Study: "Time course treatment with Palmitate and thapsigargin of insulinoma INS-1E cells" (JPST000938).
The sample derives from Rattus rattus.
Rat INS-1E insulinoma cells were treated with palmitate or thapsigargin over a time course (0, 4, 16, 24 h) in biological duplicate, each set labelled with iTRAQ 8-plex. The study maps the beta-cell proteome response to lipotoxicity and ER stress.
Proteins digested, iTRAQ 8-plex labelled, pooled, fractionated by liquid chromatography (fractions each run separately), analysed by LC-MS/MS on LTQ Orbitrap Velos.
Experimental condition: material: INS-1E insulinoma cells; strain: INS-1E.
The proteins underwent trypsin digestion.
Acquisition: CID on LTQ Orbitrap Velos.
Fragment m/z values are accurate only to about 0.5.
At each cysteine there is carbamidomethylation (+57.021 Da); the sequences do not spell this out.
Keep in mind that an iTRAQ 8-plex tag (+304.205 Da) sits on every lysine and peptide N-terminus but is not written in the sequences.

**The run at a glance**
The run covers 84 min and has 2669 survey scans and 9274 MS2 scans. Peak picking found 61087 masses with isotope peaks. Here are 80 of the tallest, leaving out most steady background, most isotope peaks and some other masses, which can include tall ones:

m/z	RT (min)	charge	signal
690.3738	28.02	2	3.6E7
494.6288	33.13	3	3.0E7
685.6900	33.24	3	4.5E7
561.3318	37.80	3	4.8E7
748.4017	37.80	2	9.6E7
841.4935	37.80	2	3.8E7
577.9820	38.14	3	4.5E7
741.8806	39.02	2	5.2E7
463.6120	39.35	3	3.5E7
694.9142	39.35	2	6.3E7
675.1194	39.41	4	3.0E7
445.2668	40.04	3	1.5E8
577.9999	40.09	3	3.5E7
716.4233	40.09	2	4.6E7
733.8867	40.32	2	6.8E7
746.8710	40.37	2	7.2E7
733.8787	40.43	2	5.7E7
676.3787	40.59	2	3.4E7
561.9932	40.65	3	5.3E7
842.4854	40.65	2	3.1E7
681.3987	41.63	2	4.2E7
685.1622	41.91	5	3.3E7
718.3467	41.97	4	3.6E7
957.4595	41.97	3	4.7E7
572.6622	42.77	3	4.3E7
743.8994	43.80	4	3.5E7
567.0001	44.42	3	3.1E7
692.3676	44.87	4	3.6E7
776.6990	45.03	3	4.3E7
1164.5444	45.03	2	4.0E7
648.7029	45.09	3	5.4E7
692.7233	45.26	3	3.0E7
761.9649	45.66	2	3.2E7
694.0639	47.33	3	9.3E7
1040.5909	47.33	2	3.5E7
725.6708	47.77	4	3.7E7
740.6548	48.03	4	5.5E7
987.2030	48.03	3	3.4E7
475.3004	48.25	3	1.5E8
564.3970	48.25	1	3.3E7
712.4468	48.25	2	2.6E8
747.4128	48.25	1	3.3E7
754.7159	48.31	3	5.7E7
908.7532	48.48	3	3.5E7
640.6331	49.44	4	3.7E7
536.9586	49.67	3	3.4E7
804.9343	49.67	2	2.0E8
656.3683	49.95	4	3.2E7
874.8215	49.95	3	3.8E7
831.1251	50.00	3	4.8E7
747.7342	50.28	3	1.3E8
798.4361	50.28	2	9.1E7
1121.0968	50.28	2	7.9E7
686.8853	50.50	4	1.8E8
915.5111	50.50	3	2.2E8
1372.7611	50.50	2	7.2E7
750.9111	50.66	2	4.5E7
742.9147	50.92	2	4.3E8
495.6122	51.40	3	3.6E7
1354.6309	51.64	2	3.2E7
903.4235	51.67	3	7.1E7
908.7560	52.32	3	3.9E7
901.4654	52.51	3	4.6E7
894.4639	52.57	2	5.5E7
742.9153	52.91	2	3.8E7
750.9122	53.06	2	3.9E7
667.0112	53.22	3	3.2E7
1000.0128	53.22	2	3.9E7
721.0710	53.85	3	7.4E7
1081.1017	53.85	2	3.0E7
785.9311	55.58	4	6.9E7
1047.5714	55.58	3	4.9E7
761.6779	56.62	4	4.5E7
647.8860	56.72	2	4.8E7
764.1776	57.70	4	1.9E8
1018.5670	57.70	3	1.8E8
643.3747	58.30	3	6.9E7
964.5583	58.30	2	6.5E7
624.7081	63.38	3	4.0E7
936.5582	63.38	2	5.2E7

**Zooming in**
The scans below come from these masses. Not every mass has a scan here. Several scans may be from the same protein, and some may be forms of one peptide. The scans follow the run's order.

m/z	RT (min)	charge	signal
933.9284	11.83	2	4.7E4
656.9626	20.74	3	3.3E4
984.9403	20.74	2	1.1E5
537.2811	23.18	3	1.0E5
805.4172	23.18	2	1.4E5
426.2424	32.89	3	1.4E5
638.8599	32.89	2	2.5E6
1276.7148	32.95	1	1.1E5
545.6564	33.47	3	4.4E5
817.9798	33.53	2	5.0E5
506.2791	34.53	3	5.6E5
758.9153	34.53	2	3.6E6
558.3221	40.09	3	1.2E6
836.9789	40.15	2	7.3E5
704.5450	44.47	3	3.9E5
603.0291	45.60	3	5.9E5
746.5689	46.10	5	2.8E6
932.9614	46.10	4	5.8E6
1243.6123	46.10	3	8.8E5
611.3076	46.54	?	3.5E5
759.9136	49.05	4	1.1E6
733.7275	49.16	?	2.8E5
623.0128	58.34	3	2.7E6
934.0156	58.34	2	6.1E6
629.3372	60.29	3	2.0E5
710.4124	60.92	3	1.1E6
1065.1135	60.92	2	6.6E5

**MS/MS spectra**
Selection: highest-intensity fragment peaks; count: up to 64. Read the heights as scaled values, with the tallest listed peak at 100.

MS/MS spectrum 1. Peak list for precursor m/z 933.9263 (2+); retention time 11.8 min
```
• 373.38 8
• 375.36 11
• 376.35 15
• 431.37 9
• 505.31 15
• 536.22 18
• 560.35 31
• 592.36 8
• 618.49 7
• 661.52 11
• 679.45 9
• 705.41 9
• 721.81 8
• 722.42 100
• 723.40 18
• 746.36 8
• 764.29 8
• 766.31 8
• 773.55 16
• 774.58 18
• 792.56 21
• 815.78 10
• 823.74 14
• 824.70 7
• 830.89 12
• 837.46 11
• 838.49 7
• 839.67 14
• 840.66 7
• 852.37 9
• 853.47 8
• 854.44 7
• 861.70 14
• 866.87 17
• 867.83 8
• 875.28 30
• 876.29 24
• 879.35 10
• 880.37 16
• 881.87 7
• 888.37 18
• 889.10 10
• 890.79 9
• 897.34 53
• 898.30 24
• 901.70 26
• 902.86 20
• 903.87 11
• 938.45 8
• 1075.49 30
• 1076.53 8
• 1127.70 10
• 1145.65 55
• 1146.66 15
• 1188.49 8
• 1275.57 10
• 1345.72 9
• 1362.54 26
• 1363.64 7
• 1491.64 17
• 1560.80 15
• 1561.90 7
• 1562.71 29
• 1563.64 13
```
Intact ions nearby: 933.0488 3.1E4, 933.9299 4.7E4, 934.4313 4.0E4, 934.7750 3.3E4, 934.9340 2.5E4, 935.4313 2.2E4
Peaks accounted for:
536.22 → y4
722.42 → y6 +GE
837.46 → y7 +D
938.45 → y8 +T
1075.49 → y9 +H
1188.49 → y10 +L
1275.57 → y11 +S
1362.54 → y12 +S
1491.64 → y13 +E
746.36 → y13++
376.35 → b1 +A
505.31 → b2 +E
592.36 → b3 +S
679.45 → b4 +S
792.56 → b5 +L
1145.65 → b8 +HTD
705.41 → y6-NH3
774.58 → b5-H2O
1127.70 → b8-H2O
723.40 → y6 M+1
838.49 → y7 M+1
1076.53 → y9 M+1
1146.66 → b8 M+1
1363.64 → y12 M+1
Sequence: AESSLHTDGENSCR, probability 0.99
Source protein: Xylosyltransferase 1 (Xylt1, Q9EPI1, Rattus norvegicus)

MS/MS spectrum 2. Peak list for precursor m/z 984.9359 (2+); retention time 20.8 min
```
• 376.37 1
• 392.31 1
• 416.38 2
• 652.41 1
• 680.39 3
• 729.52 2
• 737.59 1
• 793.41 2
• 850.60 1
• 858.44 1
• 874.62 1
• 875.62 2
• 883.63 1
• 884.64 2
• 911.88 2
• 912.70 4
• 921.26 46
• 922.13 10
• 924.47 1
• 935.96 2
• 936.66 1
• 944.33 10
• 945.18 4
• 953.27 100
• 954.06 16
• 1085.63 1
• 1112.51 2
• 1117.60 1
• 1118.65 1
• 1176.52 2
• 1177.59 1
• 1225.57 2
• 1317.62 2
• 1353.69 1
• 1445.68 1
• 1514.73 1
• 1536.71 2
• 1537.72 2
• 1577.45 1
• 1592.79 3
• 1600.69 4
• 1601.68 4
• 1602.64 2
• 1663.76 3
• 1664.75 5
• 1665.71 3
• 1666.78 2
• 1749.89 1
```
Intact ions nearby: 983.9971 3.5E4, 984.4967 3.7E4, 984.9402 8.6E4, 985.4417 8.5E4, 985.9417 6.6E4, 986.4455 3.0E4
Peaks accounted for:
793.41 → y6
680.39 → b3 +SCQ
1176.52 → b7
1663.76 → b11-H2O
1664.75 → b11-NH3
1177.59 → b7 M+1
1665.71 → b11-NH3 M+1
Sequence: SCQGM(ox)YETM(ox)EQLR, probability 0.90
Source protein: TBC1 domain family, member 10b (Predicted) (Tbc1d10b, A6I9M3, Rattus norvegicus)

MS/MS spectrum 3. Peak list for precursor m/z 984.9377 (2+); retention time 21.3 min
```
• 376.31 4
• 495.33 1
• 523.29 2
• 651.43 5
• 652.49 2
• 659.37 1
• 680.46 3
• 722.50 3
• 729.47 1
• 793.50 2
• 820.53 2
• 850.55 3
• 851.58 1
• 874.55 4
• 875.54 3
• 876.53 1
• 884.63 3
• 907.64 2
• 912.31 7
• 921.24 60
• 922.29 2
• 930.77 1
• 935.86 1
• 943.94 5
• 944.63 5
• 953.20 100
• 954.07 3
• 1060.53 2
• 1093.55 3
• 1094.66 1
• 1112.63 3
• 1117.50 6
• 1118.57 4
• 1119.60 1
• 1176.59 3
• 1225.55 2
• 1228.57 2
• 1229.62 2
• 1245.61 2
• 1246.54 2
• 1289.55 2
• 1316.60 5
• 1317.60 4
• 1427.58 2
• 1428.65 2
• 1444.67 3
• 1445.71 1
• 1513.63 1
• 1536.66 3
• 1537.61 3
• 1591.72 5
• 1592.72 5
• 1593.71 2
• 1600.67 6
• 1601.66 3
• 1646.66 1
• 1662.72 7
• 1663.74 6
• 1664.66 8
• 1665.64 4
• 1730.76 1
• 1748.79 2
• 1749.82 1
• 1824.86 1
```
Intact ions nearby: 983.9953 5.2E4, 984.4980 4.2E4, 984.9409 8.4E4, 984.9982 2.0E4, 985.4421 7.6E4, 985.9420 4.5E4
The same precursor as scan 2 and at about the same time. Recurring here: that scan's b3, b7 and y6.
Peaks accounted for:
793.50 → y6
680.46 → b3 +SCQ
884.63 → b5 +GM(ox)
1176.59 → b7 +YE
1536.66 → b10-NH3
1664.66 → b11-NH3
1537.61 → b10-NH3 M+1
1665.64 → b11-NH3 M+1
Sequence: SCQGM(ox)YETM(ox)EQLR, probability 0.90
Source protein: TBC1 domain family, member 10b (Predicted) (Tbc1d10b, A6I9M3, Rattus norvegicus)

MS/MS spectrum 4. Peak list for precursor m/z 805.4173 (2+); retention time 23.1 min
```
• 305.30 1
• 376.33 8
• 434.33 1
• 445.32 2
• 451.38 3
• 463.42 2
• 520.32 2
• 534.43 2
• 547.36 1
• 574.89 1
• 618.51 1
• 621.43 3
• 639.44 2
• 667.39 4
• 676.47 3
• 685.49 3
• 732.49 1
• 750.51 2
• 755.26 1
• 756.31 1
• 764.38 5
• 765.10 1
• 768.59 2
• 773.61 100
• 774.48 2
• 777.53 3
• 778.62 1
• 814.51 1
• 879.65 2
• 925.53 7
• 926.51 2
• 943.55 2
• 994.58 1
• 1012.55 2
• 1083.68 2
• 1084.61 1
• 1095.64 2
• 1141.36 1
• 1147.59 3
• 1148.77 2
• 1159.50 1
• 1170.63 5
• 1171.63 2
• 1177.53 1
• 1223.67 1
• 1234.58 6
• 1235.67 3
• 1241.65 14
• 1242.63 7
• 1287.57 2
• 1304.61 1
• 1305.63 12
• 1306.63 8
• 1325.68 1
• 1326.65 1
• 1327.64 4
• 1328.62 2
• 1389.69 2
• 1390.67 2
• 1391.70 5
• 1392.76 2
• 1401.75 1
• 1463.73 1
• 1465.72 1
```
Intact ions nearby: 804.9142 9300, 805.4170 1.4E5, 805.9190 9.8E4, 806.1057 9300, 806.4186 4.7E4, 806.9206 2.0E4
Peaks accounted for:
451.38 → y1 +K
685.49 → y3 +SM(ox)
1147.59 → y7
1234.58 → y8 +S
376.33 → b1 +A
463.42 → b2 +S
520.32 → b3 +G
1012.55 → b7
639.44 → a4
1148.77 → y7 M+1
1235.67 → y8 M+1
Sequence: ASGFEESM(ox)K, probability 0.90
Source protein: Pre-mRNA-processing-splicing factor 8 (Prpf8, G3V6H2, Rattus norvegicus)

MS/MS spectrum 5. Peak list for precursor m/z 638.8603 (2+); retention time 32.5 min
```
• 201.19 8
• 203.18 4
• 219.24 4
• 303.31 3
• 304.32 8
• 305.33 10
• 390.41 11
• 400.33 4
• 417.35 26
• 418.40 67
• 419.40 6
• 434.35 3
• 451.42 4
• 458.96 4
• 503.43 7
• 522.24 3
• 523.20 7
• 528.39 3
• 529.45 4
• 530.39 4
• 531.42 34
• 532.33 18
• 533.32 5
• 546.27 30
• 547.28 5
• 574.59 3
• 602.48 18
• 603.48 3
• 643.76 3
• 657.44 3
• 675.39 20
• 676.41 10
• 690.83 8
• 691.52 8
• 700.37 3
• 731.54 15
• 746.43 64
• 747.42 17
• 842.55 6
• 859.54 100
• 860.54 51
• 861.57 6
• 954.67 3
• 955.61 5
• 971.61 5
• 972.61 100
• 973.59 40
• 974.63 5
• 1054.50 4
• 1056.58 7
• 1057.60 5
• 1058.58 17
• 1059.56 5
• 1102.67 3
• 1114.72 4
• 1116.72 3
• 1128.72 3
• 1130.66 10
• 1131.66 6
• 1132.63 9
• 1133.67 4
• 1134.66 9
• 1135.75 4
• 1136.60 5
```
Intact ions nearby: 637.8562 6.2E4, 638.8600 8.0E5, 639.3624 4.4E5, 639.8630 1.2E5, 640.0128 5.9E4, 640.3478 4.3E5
Peaks accounted for:
303.31 → y2 +QR
417.35 → y3 +N
546.27 → y4 +E
675.39 → y5 +E
746.43 → y6 +A
859.54 → y7 +L
418.40 → b1 +L
531.42 → b2 +L
602.48 → b3 +A
731.54 → b4 +E
974.63 → b6 +EN
1102.67 → b7 +Q
400.33 → y3-NH3
528.39 → y4-H2O
657.44 → y5-H2O
390.41 → a1
503.43 → a2
574.59 → a3
419.40 → b1 M+1
547.28 → y4 M+1
603.48 → b3 M+1
676.41 → y5 M+1
747.42 → y6 M+1
Sequence: LLAEENQR, probability 0.99
Source protein: Plectin (Plec, P30427, Rattus norvegicus)

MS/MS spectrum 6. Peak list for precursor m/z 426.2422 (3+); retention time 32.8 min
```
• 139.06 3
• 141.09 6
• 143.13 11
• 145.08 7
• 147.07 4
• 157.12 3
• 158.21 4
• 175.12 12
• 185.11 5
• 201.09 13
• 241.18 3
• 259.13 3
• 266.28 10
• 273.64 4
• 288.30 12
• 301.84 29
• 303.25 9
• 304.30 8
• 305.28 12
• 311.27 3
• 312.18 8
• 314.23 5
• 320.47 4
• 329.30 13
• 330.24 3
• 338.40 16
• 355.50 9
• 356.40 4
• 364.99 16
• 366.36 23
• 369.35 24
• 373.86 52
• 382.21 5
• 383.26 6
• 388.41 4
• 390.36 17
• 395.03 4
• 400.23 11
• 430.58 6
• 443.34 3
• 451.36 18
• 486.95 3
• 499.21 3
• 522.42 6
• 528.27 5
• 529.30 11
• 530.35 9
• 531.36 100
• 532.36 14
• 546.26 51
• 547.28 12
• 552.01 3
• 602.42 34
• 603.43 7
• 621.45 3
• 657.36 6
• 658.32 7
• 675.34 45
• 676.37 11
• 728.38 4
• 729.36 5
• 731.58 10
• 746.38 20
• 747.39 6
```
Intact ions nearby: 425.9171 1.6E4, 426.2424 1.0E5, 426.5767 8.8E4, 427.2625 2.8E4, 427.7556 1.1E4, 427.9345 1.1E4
Same neutral mass as scan 5, at another charge and at about the same time. Shared peaks include that scan's b2, b3, b4, y2, y4, y5 and y6.
Peaks accounted for:
175.12 → y1 +R
303.25 → y2 +Q
546.26 → y4 +EN
273.64 → y4++
675.34 → y5 +E
338.40 → y5++
746.38 → y6 +A
373.86 → y6++
531.36 → b2 +LL
602.42 → b3 +A
731.58 → b4 +E
366.36 → b4++
157.12 → y1-H2O
400.23 → y3-NH3
528.27 → y4-H2O
658.32 → y5-NH3
329.30 → y5-H2O++
728.38 → y6-H2O
729.36 → y6-NH3
390.36 → a1
532.36 → b2 M+1
547.28 → y4 M+1
603.43 → b3 M+1
676.37 → y5 M+1
747.39 → y6 M+1
Sequence: LLAEENQR, probability 0.99
Source protein: Plectin (Plec, P30427, Rattus norvegicus)

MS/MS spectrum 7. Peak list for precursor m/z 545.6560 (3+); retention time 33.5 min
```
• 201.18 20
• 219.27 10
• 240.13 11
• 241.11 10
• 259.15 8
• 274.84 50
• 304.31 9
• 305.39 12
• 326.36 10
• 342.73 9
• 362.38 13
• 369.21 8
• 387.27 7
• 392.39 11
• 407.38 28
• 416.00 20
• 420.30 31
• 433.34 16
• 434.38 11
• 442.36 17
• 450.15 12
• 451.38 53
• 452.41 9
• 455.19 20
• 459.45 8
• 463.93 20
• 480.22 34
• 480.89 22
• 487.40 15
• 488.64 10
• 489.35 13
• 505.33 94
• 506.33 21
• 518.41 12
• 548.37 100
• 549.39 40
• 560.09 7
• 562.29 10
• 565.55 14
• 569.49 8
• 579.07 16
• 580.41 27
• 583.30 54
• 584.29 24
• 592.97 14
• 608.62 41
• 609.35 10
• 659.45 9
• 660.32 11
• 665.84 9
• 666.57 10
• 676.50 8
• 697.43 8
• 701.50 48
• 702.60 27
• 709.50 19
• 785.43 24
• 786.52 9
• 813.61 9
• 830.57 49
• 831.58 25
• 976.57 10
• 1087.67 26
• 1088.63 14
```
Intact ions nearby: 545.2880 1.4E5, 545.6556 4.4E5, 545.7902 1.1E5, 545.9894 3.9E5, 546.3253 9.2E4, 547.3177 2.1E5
Peaks accounted for:
451.38 → y1 +K
548.37 → y2 +P
274.84 → y2++
676.50 → y3 +Q
392.39 → b1 +S
505.33 → b2 +L
701.50 → b4 +PV
830.57 → b5 +E
416.00 → b5++
480.22 → b6++ +E
1087.67 → b7 +Q
592.97 → b8++ +P
433.34 → y1-H2O
659.45 → y3-NH3
487.40 → b2-H2O
452.41 → y1 M+1
506.33 → b2 M+1
549.39 → y2 M+1
702.60 → b4 M+1
831.58 → b5 M+1
1088.63 → b7 M+1
Sequence: SLPVEEQPK, probability 0.99
Source protein: Pre-mRNA-processing-splicing factor 8 (Prpf8, G3V6H2, Rattus norvegicus)

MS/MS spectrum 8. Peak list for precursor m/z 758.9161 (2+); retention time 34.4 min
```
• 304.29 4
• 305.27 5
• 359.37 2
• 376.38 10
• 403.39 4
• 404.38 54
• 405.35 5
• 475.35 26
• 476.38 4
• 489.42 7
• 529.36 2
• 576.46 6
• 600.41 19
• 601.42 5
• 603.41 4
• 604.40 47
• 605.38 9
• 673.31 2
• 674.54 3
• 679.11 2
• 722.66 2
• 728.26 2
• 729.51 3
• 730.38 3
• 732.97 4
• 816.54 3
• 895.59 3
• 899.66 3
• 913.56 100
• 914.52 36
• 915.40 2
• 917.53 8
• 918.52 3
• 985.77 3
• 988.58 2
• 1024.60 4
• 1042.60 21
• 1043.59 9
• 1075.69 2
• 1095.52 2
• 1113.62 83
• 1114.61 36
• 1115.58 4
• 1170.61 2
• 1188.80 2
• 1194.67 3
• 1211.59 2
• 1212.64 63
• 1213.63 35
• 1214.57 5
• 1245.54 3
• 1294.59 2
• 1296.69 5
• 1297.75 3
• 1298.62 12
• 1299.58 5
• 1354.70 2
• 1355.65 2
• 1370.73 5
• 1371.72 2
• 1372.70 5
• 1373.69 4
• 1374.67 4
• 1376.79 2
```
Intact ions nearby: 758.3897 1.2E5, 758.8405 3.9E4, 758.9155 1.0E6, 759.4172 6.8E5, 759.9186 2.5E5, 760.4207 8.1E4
Peaks accounted for:
529.36 → y5
600.41 → y6 +A
729.51 → y7 +E
816.54 → y8 +S
913.56 → y9 +P
1042.60 → y10 +E
1113.62 → y11 +A
404.38 → b1 +V
475.35 → b2 +A
604.40 → b3 +E
917.53 → b6 +PSE
988.58 → b7 +A
1075.69 → b8 +S
1188.80 → b9 +L
895.59 → y9-H2O
1024.60 → y10-H2O
1095.52 → y11-H2O
899.66 → b6-H2O
1170.61 → b9-H2O
376.38 → a1
576.46 → a3
405.35 → b1 M+1
476.38 → b2 M+1
601.42 → y6 M+1
605.38 → b3 M+1
914.52 → y9 M+1
918.52 → b6 M+1
1043.59 → y10 M+1
1114.61 → y11 M+1
Sequence: VAEPSEASLGPR, probability 0.99
Source protein: Thioredoxin domain-containing protein 15 (Txndc15, Q5BJT4, Rattus norvegicus)

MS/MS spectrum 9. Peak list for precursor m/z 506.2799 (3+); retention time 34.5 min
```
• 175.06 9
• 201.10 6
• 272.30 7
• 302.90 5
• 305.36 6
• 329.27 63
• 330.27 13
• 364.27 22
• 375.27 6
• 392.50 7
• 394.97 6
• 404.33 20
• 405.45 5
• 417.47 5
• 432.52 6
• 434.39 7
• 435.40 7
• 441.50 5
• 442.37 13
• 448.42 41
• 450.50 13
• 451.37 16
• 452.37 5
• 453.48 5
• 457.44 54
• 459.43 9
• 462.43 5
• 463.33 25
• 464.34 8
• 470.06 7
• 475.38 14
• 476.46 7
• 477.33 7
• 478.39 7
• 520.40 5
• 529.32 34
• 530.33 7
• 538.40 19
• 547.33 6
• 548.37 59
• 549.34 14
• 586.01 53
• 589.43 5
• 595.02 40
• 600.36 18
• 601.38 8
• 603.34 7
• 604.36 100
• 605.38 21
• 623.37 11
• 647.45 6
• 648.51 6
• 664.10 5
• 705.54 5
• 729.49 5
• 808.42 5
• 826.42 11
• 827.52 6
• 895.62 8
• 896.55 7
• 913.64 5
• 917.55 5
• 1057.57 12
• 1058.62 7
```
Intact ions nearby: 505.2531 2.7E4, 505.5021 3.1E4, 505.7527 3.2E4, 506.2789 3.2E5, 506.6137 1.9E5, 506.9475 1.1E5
The same neutral mass as scan 8, at another charge and at about the same time. Shared peaks include that scan's b1, b2, b3, b6, y5, y6, y7 and y9.
Peaks accounted for:
175.06 → y1 +R
272.30 → y2 +P
329.27 → y3 +G
442.37 → y4 +L
529.32 → y5 +S
600.36 → y6 +A
729.49 → y7 +E
913.64 → y9 +PS
457.44 → y9++
404.33 → b1 +V
475.38 → b2 +A
604.36 → b3 +E
917.55 → b6 +PSE
459.43 → b6++
538.40 → b8++ +AS
595.02 → b9++ +L
623.37 → b10++ +G
548.37 → y11-H2O++
450.50 → b6-H2O++
1057.57 → b8-H2O
586.01 → b9-H2O++
405.45 → b1 M+1
530.33 → y5 M+1
601.38 → y6 M+1
605.38 → b3 M+1
1058.62 → b8-H2O M+1
Sequence: VAEPSEASLGPR, probability 0.99
Source protein: Thioredoxin domain-containing protein 15 (Txndc15, Q5BJT4, Rattus norvegicus)

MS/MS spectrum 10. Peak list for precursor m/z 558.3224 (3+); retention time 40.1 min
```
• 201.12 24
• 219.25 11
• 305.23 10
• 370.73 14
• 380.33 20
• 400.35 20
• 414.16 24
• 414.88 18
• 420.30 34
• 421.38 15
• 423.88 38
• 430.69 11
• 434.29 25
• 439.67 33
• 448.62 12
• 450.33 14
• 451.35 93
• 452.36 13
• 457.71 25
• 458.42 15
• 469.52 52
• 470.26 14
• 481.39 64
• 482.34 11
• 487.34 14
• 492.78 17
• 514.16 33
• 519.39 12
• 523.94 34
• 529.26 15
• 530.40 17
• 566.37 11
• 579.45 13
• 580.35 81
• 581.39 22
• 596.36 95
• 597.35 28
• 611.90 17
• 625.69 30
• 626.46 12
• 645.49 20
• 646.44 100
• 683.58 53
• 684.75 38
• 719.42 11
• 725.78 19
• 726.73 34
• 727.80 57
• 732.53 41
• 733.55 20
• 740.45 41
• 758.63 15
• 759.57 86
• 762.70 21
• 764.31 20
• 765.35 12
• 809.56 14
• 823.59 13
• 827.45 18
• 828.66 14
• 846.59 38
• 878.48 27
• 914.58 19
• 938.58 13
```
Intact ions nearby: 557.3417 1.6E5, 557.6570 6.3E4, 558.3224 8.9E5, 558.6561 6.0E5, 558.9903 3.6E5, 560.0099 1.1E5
Peaks accounted for:
451.35 → y1 +K
580.35 → y2 +E
740.45 → y3 +C
827.45 → y4 +S
414.16 → y4++
914.58 → y5 +S
457.71 → y5++
514.16 → y6++ +L
434.29 → b1 +E
646.44 → b3 +LV
759.57 → b4 +L
380.33 → b4++
846.59 → b5 +S
423.88 → b5++
519.39 → a2
452.36 → y1 M+1
581.39 → y2 M+1
Sequence: ELVLSSCEK, probability 0.90
Source protein: BRCA2 and CDKN1A interacting protein (Bccip, D3ZB65, Rattus norvegicus)

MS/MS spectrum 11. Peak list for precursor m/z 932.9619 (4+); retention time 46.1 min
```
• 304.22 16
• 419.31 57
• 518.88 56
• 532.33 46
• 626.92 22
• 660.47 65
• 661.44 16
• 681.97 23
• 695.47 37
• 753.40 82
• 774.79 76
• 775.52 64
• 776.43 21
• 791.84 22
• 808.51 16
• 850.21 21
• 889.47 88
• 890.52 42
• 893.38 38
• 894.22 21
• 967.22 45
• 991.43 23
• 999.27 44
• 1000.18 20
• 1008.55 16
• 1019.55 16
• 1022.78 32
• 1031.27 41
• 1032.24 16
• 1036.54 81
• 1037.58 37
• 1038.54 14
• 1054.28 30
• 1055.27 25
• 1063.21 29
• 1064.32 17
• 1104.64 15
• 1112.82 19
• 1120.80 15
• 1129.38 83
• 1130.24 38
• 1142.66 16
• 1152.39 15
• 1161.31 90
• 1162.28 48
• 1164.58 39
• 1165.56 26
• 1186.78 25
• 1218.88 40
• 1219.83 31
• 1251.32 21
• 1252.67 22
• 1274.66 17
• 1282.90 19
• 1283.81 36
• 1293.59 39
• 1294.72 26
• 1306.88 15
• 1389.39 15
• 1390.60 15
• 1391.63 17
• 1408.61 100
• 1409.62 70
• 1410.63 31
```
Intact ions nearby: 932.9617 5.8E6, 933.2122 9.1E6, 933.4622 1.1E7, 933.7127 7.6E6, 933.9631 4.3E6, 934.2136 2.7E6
Peaks accounted for:
304.22 → y2 +ER
1252.67 → y7
626.92 → y7++
695.47 → y8++ +H
808.51 → y10++ +II
999.27 → y13++ +M(ox)SM(ox)
1063.21 → y14++ +Q
1112.82 → y15++ +V
1161.31 → y16++ +P
774.79 → y16+++
1218.88 → y17++ +D
419.31 → b1 +N
532.33 → b2 +L
660.47 → b3 +Q
775.52 → b4 +D
889.47 → b5 +N
1036.54 → b6 +F
1164.58 → b7 +Q
1293.59 → b8 +E
1408.61 → b9 +D
1142.66 → b23+++
1019.55 → b6-NH3
1390.60 → b9-H2O
1391.63 → b9-NH3
1008.55 → a6
661.44 → b3 M+1
776.43 → b4 M+1
890.52 → b5 M+1
1037.58 → b6 M+1
1165.56 → b7 M+1
1294.72 → b8 M+1
1409.62 → b9 M+1
Sequence: NLQDNFQEDPVQM(ox)SM(ox)IIHNCLKEER, probability 0.99
Source protein: Signal transducer and activator of transcription 1 (Stat1, A0A0G2JX93, Rattus norvegicus)

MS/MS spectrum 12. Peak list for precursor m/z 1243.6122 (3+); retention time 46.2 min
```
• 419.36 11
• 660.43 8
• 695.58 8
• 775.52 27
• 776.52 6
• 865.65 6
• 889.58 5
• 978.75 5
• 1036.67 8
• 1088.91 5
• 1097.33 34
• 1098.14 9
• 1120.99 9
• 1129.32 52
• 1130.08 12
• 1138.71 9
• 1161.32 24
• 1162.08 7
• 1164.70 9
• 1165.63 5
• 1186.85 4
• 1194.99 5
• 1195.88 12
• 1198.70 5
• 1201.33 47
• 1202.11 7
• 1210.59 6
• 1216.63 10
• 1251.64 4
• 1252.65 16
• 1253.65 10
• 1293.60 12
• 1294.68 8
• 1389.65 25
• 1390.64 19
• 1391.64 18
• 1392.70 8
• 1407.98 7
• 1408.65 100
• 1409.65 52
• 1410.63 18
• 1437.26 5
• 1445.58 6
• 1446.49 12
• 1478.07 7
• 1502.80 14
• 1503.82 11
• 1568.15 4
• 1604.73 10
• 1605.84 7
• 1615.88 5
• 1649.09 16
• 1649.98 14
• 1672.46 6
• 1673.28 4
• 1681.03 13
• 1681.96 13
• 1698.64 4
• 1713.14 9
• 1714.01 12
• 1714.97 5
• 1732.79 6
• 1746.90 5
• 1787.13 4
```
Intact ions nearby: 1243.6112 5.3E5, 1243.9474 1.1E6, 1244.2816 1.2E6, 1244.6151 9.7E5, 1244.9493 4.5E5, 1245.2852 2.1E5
Same neutral mass as scan 11, in a different charge state and at about the same time. The peaks in common include that scan's b5, b6, b7, b8, b9, y7, y8++ and y16++.
Peaks accounted for:
1138.71 → y6
1252.65 → y7 +N
1389.65 → y8 +H
695.58 → y8++
1502.80 → y9 +I
1615.88 → y10 +I
1161.32 → y16++
419.36 → b1 +N
660.43 → b3 +LQ
775.52 → b4 +D
889.58 → b5 +N
1036.67 → b6 +F
1164.70 → b7 +Q
1293.60 → b8 +E
1408.65 → b9 +D
1604.73 → b11 +PV
1732.79 → b12 +Q
1649.09 → b22++
1713.14 → b23++ +E
776.52 → b4 M+1
1165.63 → b7 M+1
1253.65 → y7 M+1
1294.68 → b8 M+1
1409.65 → b9 M+1
1503.82 → y9 M+1
1605.84 → b11 M+1
Sequence: NLQDNFQEDPVQM(ox)SM(ox)IIHNCLKEER, probability 0.99
Source protein: Signal transducer and activator of transcription 1 (Stat1, A0A0G2JX93, Rattus norvegicus)

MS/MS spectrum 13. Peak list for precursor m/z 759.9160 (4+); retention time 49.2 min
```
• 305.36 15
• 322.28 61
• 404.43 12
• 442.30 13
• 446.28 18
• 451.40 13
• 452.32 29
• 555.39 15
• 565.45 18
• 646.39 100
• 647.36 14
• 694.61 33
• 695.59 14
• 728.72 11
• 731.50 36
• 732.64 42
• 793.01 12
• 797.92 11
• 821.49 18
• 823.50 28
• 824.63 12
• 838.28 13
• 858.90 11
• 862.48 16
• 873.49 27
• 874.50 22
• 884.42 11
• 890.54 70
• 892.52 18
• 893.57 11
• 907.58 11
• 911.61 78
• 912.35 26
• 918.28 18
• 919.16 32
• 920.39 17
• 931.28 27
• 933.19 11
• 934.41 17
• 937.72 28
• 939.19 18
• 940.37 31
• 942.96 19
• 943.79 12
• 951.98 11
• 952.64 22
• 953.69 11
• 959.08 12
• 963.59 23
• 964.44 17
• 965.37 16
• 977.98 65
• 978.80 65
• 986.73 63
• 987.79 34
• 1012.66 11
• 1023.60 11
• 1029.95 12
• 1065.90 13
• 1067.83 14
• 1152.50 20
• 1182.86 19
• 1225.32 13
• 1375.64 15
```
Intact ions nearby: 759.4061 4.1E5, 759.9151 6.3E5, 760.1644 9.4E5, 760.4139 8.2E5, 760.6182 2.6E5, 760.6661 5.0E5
Peaks accounted for:
446.28 → y4
646.39 → y6 +AE
873.49 → y8 +QV
942.96 → y11++ +KM(ox)K
452.32 → b1 +F
565.45 → b2 +L
694.61 → b3 +E
823.50 → b4 +E
952.64 → b5 +E
1023.60 → b6 +A
1152.50 → b7 +E
793.01 → b8++ +K
647.36 → y6 M+1
695.59 → b3 M+1
824.63 → b4 M+1
953.69 → b5 M+1
Sequence: FLEEEAEKM(ox)KQVAEEAAR, probability 0.99
Source protein: Plectin (Plec, P30427, Rattus norvegicus)

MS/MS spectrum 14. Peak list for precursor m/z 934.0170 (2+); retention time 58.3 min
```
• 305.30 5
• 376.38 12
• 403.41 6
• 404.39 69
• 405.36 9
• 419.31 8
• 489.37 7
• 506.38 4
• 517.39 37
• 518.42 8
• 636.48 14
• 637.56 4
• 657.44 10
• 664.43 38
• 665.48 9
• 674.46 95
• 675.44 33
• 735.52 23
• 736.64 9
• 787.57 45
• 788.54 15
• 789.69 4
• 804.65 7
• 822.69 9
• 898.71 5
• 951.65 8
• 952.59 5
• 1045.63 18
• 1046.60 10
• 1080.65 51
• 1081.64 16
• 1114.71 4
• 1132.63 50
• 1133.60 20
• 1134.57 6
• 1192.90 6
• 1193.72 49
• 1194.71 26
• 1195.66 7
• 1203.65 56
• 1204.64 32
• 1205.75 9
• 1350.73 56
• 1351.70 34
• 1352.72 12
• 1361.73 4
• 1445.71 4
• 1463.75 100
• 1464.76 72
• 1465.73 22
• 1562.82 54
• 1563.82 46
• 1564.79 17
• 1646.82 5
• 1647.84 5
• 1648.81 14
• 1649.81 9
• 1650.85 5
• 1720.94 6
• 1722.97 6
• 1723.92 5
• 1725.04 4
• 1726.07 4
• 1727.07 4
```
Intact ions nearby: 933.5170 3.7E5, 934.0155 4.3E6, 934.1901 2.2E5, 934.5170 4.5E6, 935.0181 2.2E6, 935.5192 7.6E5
Peaks accounted for:
419.31 → y3 +PFR
506.38 → y4 +S
674.46 → y6 +PA
787.57 → y7 +I
1045.63 → y9 +EE
1132.63 → y10 +S
1203.65 → y11 +A
1350.73 → y12 +F
1463.75 → y13 +L
404.39 → b1 +V
517.39 → b2 +L
664.43 → b3 +F
735.52 → b4 +A
822.69 → b5 +S
951.65 → b6 +E
1080.65 → b7 +E
1193.72 → b8 +I
1361.73 → b10 +PA
305.30 → y2-NH3
657.44 → y6-NH3
1114.71 → y10-H2O
1445.71 → y13-H2O
804.65 → b5-H2O
376.38 → a1
636.48 → a3
405.36 → b1 M+1
518.42 → b2 M+1
665.48 → b3 M+1
675.44 → y6 M+1
736.64 → b4 M+1
788.54 → y7 M+1
952.59 → b6 M+1
1046.60 → y9 M+1
1081.64 → b7 M+1
1133.60 → y10 M+1
1194.71 → b8 M+1
1204.64 → y11 M+1
1351.70 → y12 M+1
1464.76 → y13 M+1
Sequence: VLFASEEIPASPFR, probability 0.99
Source protein: Filamin B (Flnb, A0A0G2JXT8, Rattus norvegicus)

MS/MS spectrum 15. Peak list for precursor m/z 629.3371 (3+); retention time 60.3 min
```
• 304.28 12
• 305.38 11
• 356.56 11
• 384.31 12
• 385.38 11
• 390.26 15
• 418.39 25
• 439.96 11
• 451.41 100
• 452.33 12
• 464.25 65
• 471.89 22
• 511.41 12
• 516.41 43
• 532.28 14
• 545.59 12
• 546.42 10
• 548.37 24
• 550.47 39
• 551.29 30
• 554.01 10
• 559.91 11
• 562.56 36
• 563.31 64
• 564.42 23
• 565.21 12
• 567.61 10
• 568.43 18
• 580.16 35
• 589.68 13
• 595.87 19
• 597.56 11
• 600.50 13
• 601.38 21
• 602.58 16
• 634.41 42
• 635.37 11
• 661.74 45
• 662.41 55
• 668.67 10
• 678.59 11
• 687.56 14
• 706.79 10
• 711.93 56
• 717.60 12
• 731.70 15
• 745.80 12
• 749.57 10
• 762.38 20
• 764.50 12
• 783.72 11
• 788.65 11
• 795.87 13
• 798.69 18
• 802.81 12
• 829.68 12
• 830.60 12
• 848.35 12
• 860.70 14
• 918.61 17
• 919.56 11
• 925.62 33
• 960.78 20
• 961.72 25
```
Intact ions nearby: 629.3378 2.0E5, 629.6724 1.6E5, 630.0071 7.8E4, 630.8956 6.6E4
Peaks accounted for:
304.28 → y2 +ER
464.25 → y3 +C
563.31 → y4 +V
634.41 → y5 +A
762.38 → y6 +Q
925.62 → y7 +Y
418.39 → b1 +L
961.72 → b6
662.41 → b9++ +YQA
711.93 → b10++ +V
830.60 → b5-H2O
564.42 → y4 M+1
635.37 → y5 M+1
Sequence: LTLESLYQAVCER, probability 0.99
Source protein: Ubiquitin carboxyl-terminal hydrolase 4 (Usp4, B2GUZ1, Rattus norvegicus)

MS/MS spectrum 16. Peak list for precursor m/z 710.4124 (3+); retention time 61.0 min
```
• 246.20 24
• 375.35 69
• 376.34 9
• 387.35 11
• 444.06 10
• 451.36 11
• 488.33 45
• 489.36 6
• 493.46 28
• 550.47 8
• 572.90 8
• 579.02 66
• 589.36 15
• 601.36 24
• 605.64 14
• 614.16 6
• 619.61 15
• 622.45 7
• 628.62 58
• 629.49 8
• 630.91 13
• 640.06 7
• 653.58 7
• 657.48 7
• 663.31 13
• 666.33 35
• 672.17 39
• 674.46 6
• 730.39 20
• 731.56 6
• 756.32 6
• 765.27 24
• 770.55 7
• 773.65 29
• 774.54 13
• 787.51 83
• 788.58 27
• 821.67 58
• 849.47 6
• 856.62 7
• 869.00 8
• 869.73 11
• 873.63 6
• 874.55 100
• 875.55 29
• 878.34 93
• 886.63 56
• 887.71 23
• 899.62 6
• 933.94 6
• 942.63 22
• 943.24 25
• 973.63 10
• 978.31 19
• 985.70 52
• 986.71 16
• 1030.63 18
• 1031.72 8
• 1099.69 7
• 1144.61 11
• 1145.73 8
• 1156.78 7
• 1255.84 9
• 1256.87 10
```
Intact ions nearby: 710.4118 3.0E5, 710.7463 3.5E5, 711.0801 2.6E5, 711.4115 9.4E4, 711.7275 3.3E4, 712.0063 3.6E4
Peaks accounted for:
246.20 → y2 +AR
375.35 → y3 +E
488.33 → y4 +L
601.36 → y5 +L
730.39 → y6 +E
787.51 → y7 +G
874.55 → y8 +S
973.63 → y9 +V
1030.63 → y10 +G
1144.61 → y11 +N
572.90 → y11++
622.45 → y12++ +V
589.36 → b3 +GLN
773.65 → b5 +IA
387.35 → b5++
886.63 → b6 +L
444.06 → b6++
985.70 → b7 +V
493.46 → b7++
1099.69 → b8 +N
550.47 → b8++
1156.78 → b9 +G
579.02 → b9++
1255.84 → b10 +V
628.62 → b10++
672.17 → b11++ +S
765.27 → b13++ +GE
821.67 → b14++ +L
878.34 → b15++ +L
942.63 → b16++ +E
978.31 → b17++ +A
770.55 → y7-NH3
856.62 → y8-H2O
619.61 → b10-H2O++
869.00 → b15-H2O++
674.46 → a4
376.34 → y3 M+1
489.36 → y4 M+1
731.56 → y6 M+1
774.54 → b5 M+1
788.58 → y7 M+1
875.55 → y8 M+1
887.71 → b6 M+1
986.71 → b7 M+1
1031.72 → y10 M+1
1145.73 → y11 M+1
Sequence: GLNIALVNGVSGELLEAR, probability 0.99
Source protein: FAM3 metabolism regulating signaling molecule A (Fam3a, A0A0G2JYZ3, Rattus norvegicus)

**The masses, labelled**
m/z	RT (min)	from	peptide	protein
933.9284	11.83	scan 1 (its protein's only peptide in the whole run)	AESSLHTDGENSCR	Xylt1 (rests on one peptide)
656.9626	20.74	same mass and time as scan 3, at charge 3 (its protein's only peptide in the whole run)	SCQGM(ox)YETM(ox)EQLR	Tbc1d10b (rests on one peptide)
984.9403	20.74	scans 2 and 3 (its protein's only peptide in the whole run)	SCQGM(ox)YETM(ox)EQLR	Tbc1d10b (rests on one peptide)
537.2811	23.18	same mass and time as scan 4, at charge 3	ASGFEESM(ox)K	Prpf8
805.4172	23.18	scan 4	ASGFEESM(ox)K	Prpf8
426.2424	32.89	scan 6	LLAEENQR	Plec
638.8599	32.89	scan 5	LLAEENQR	Plec
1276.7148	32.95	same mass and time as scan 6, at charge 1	LLAEENQR	Plec
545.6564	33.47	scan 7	SLPVEEQPK	Prpf8
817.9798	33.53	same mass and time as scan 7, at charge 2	SLPVEEQPK	Prpf8
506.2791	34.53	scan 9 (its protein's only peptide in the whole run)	VAEPSEASLGPR	Txndc15 (rests on one peptide)
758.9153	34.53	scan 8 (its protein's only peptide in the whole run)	VAEPSEASLGPR	Txndc15 (rests on one peptide)
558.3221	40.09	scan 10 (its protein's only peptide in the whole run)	ELVLSSCEK	Bccip (rests on one peptide)
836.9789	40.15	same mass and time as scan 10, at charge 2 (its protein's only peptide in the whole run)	ELVLSSCEK	Bccip (rests on one peptide)
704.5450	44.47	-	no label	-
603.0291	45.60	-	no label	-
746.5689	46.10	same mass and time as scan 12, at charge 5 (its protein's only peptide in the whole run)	NLQDNFQEDPVQM(ox)SM(ox)IIHNCLKEER	Stat1 (rests on one peptide)
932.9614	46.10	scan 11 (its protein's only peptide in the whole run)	NLQDNFQEDPVQM(ox)SM(ox)IIHNCLKEER	Stat1 (rests on one peptide)
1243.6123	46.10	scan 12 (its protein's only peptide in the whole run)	NLQDNFQEDPVQM(ox)SM(ox)IIHNCLKEER	Stat1 (rests on one peptide)
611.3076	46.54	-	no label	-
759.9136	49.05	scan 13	FLEEEAEKM(ox)KQVAEEAAR	Plec
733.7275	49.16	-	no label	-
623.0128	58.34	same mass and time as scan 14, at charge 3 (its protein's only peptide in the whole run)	VLFASEEIPASPFR	Flnb (rests on one peptide)
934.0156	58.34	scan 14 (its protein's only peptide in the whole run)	VLFASEEIPASPFR	Flnb (rests on one peptide)
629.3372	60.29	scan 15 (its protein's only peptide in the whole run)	LTLESLYQAVCER	Usp4 (rests on one peptide)
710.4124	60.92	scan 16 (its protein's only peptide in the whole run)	GLNIALVNGVSGELLEAR	Fam3a (rests on one peptide)
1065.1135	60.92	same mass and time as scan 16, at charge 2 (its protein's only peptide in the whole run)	GLNIALVNGVSGELLEAR	Fam3a (rests on one peptide)

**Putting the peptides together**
- Scans 4 and 7: 2 peptides of Pre-mRNA-processing-splicing factor 8 (Prpf8, G3V6H2, Rattus norvegicus). These scans cover residues 1506-1514 and 1851-1859 of its 2335 residues.
- Scans 5, 6 and 13: 2 peptides of Plectin (Plec, P30427, Rattus norvegicus). These scans cover residues 2405-2422 and 2726-2733 of its 4687 residues.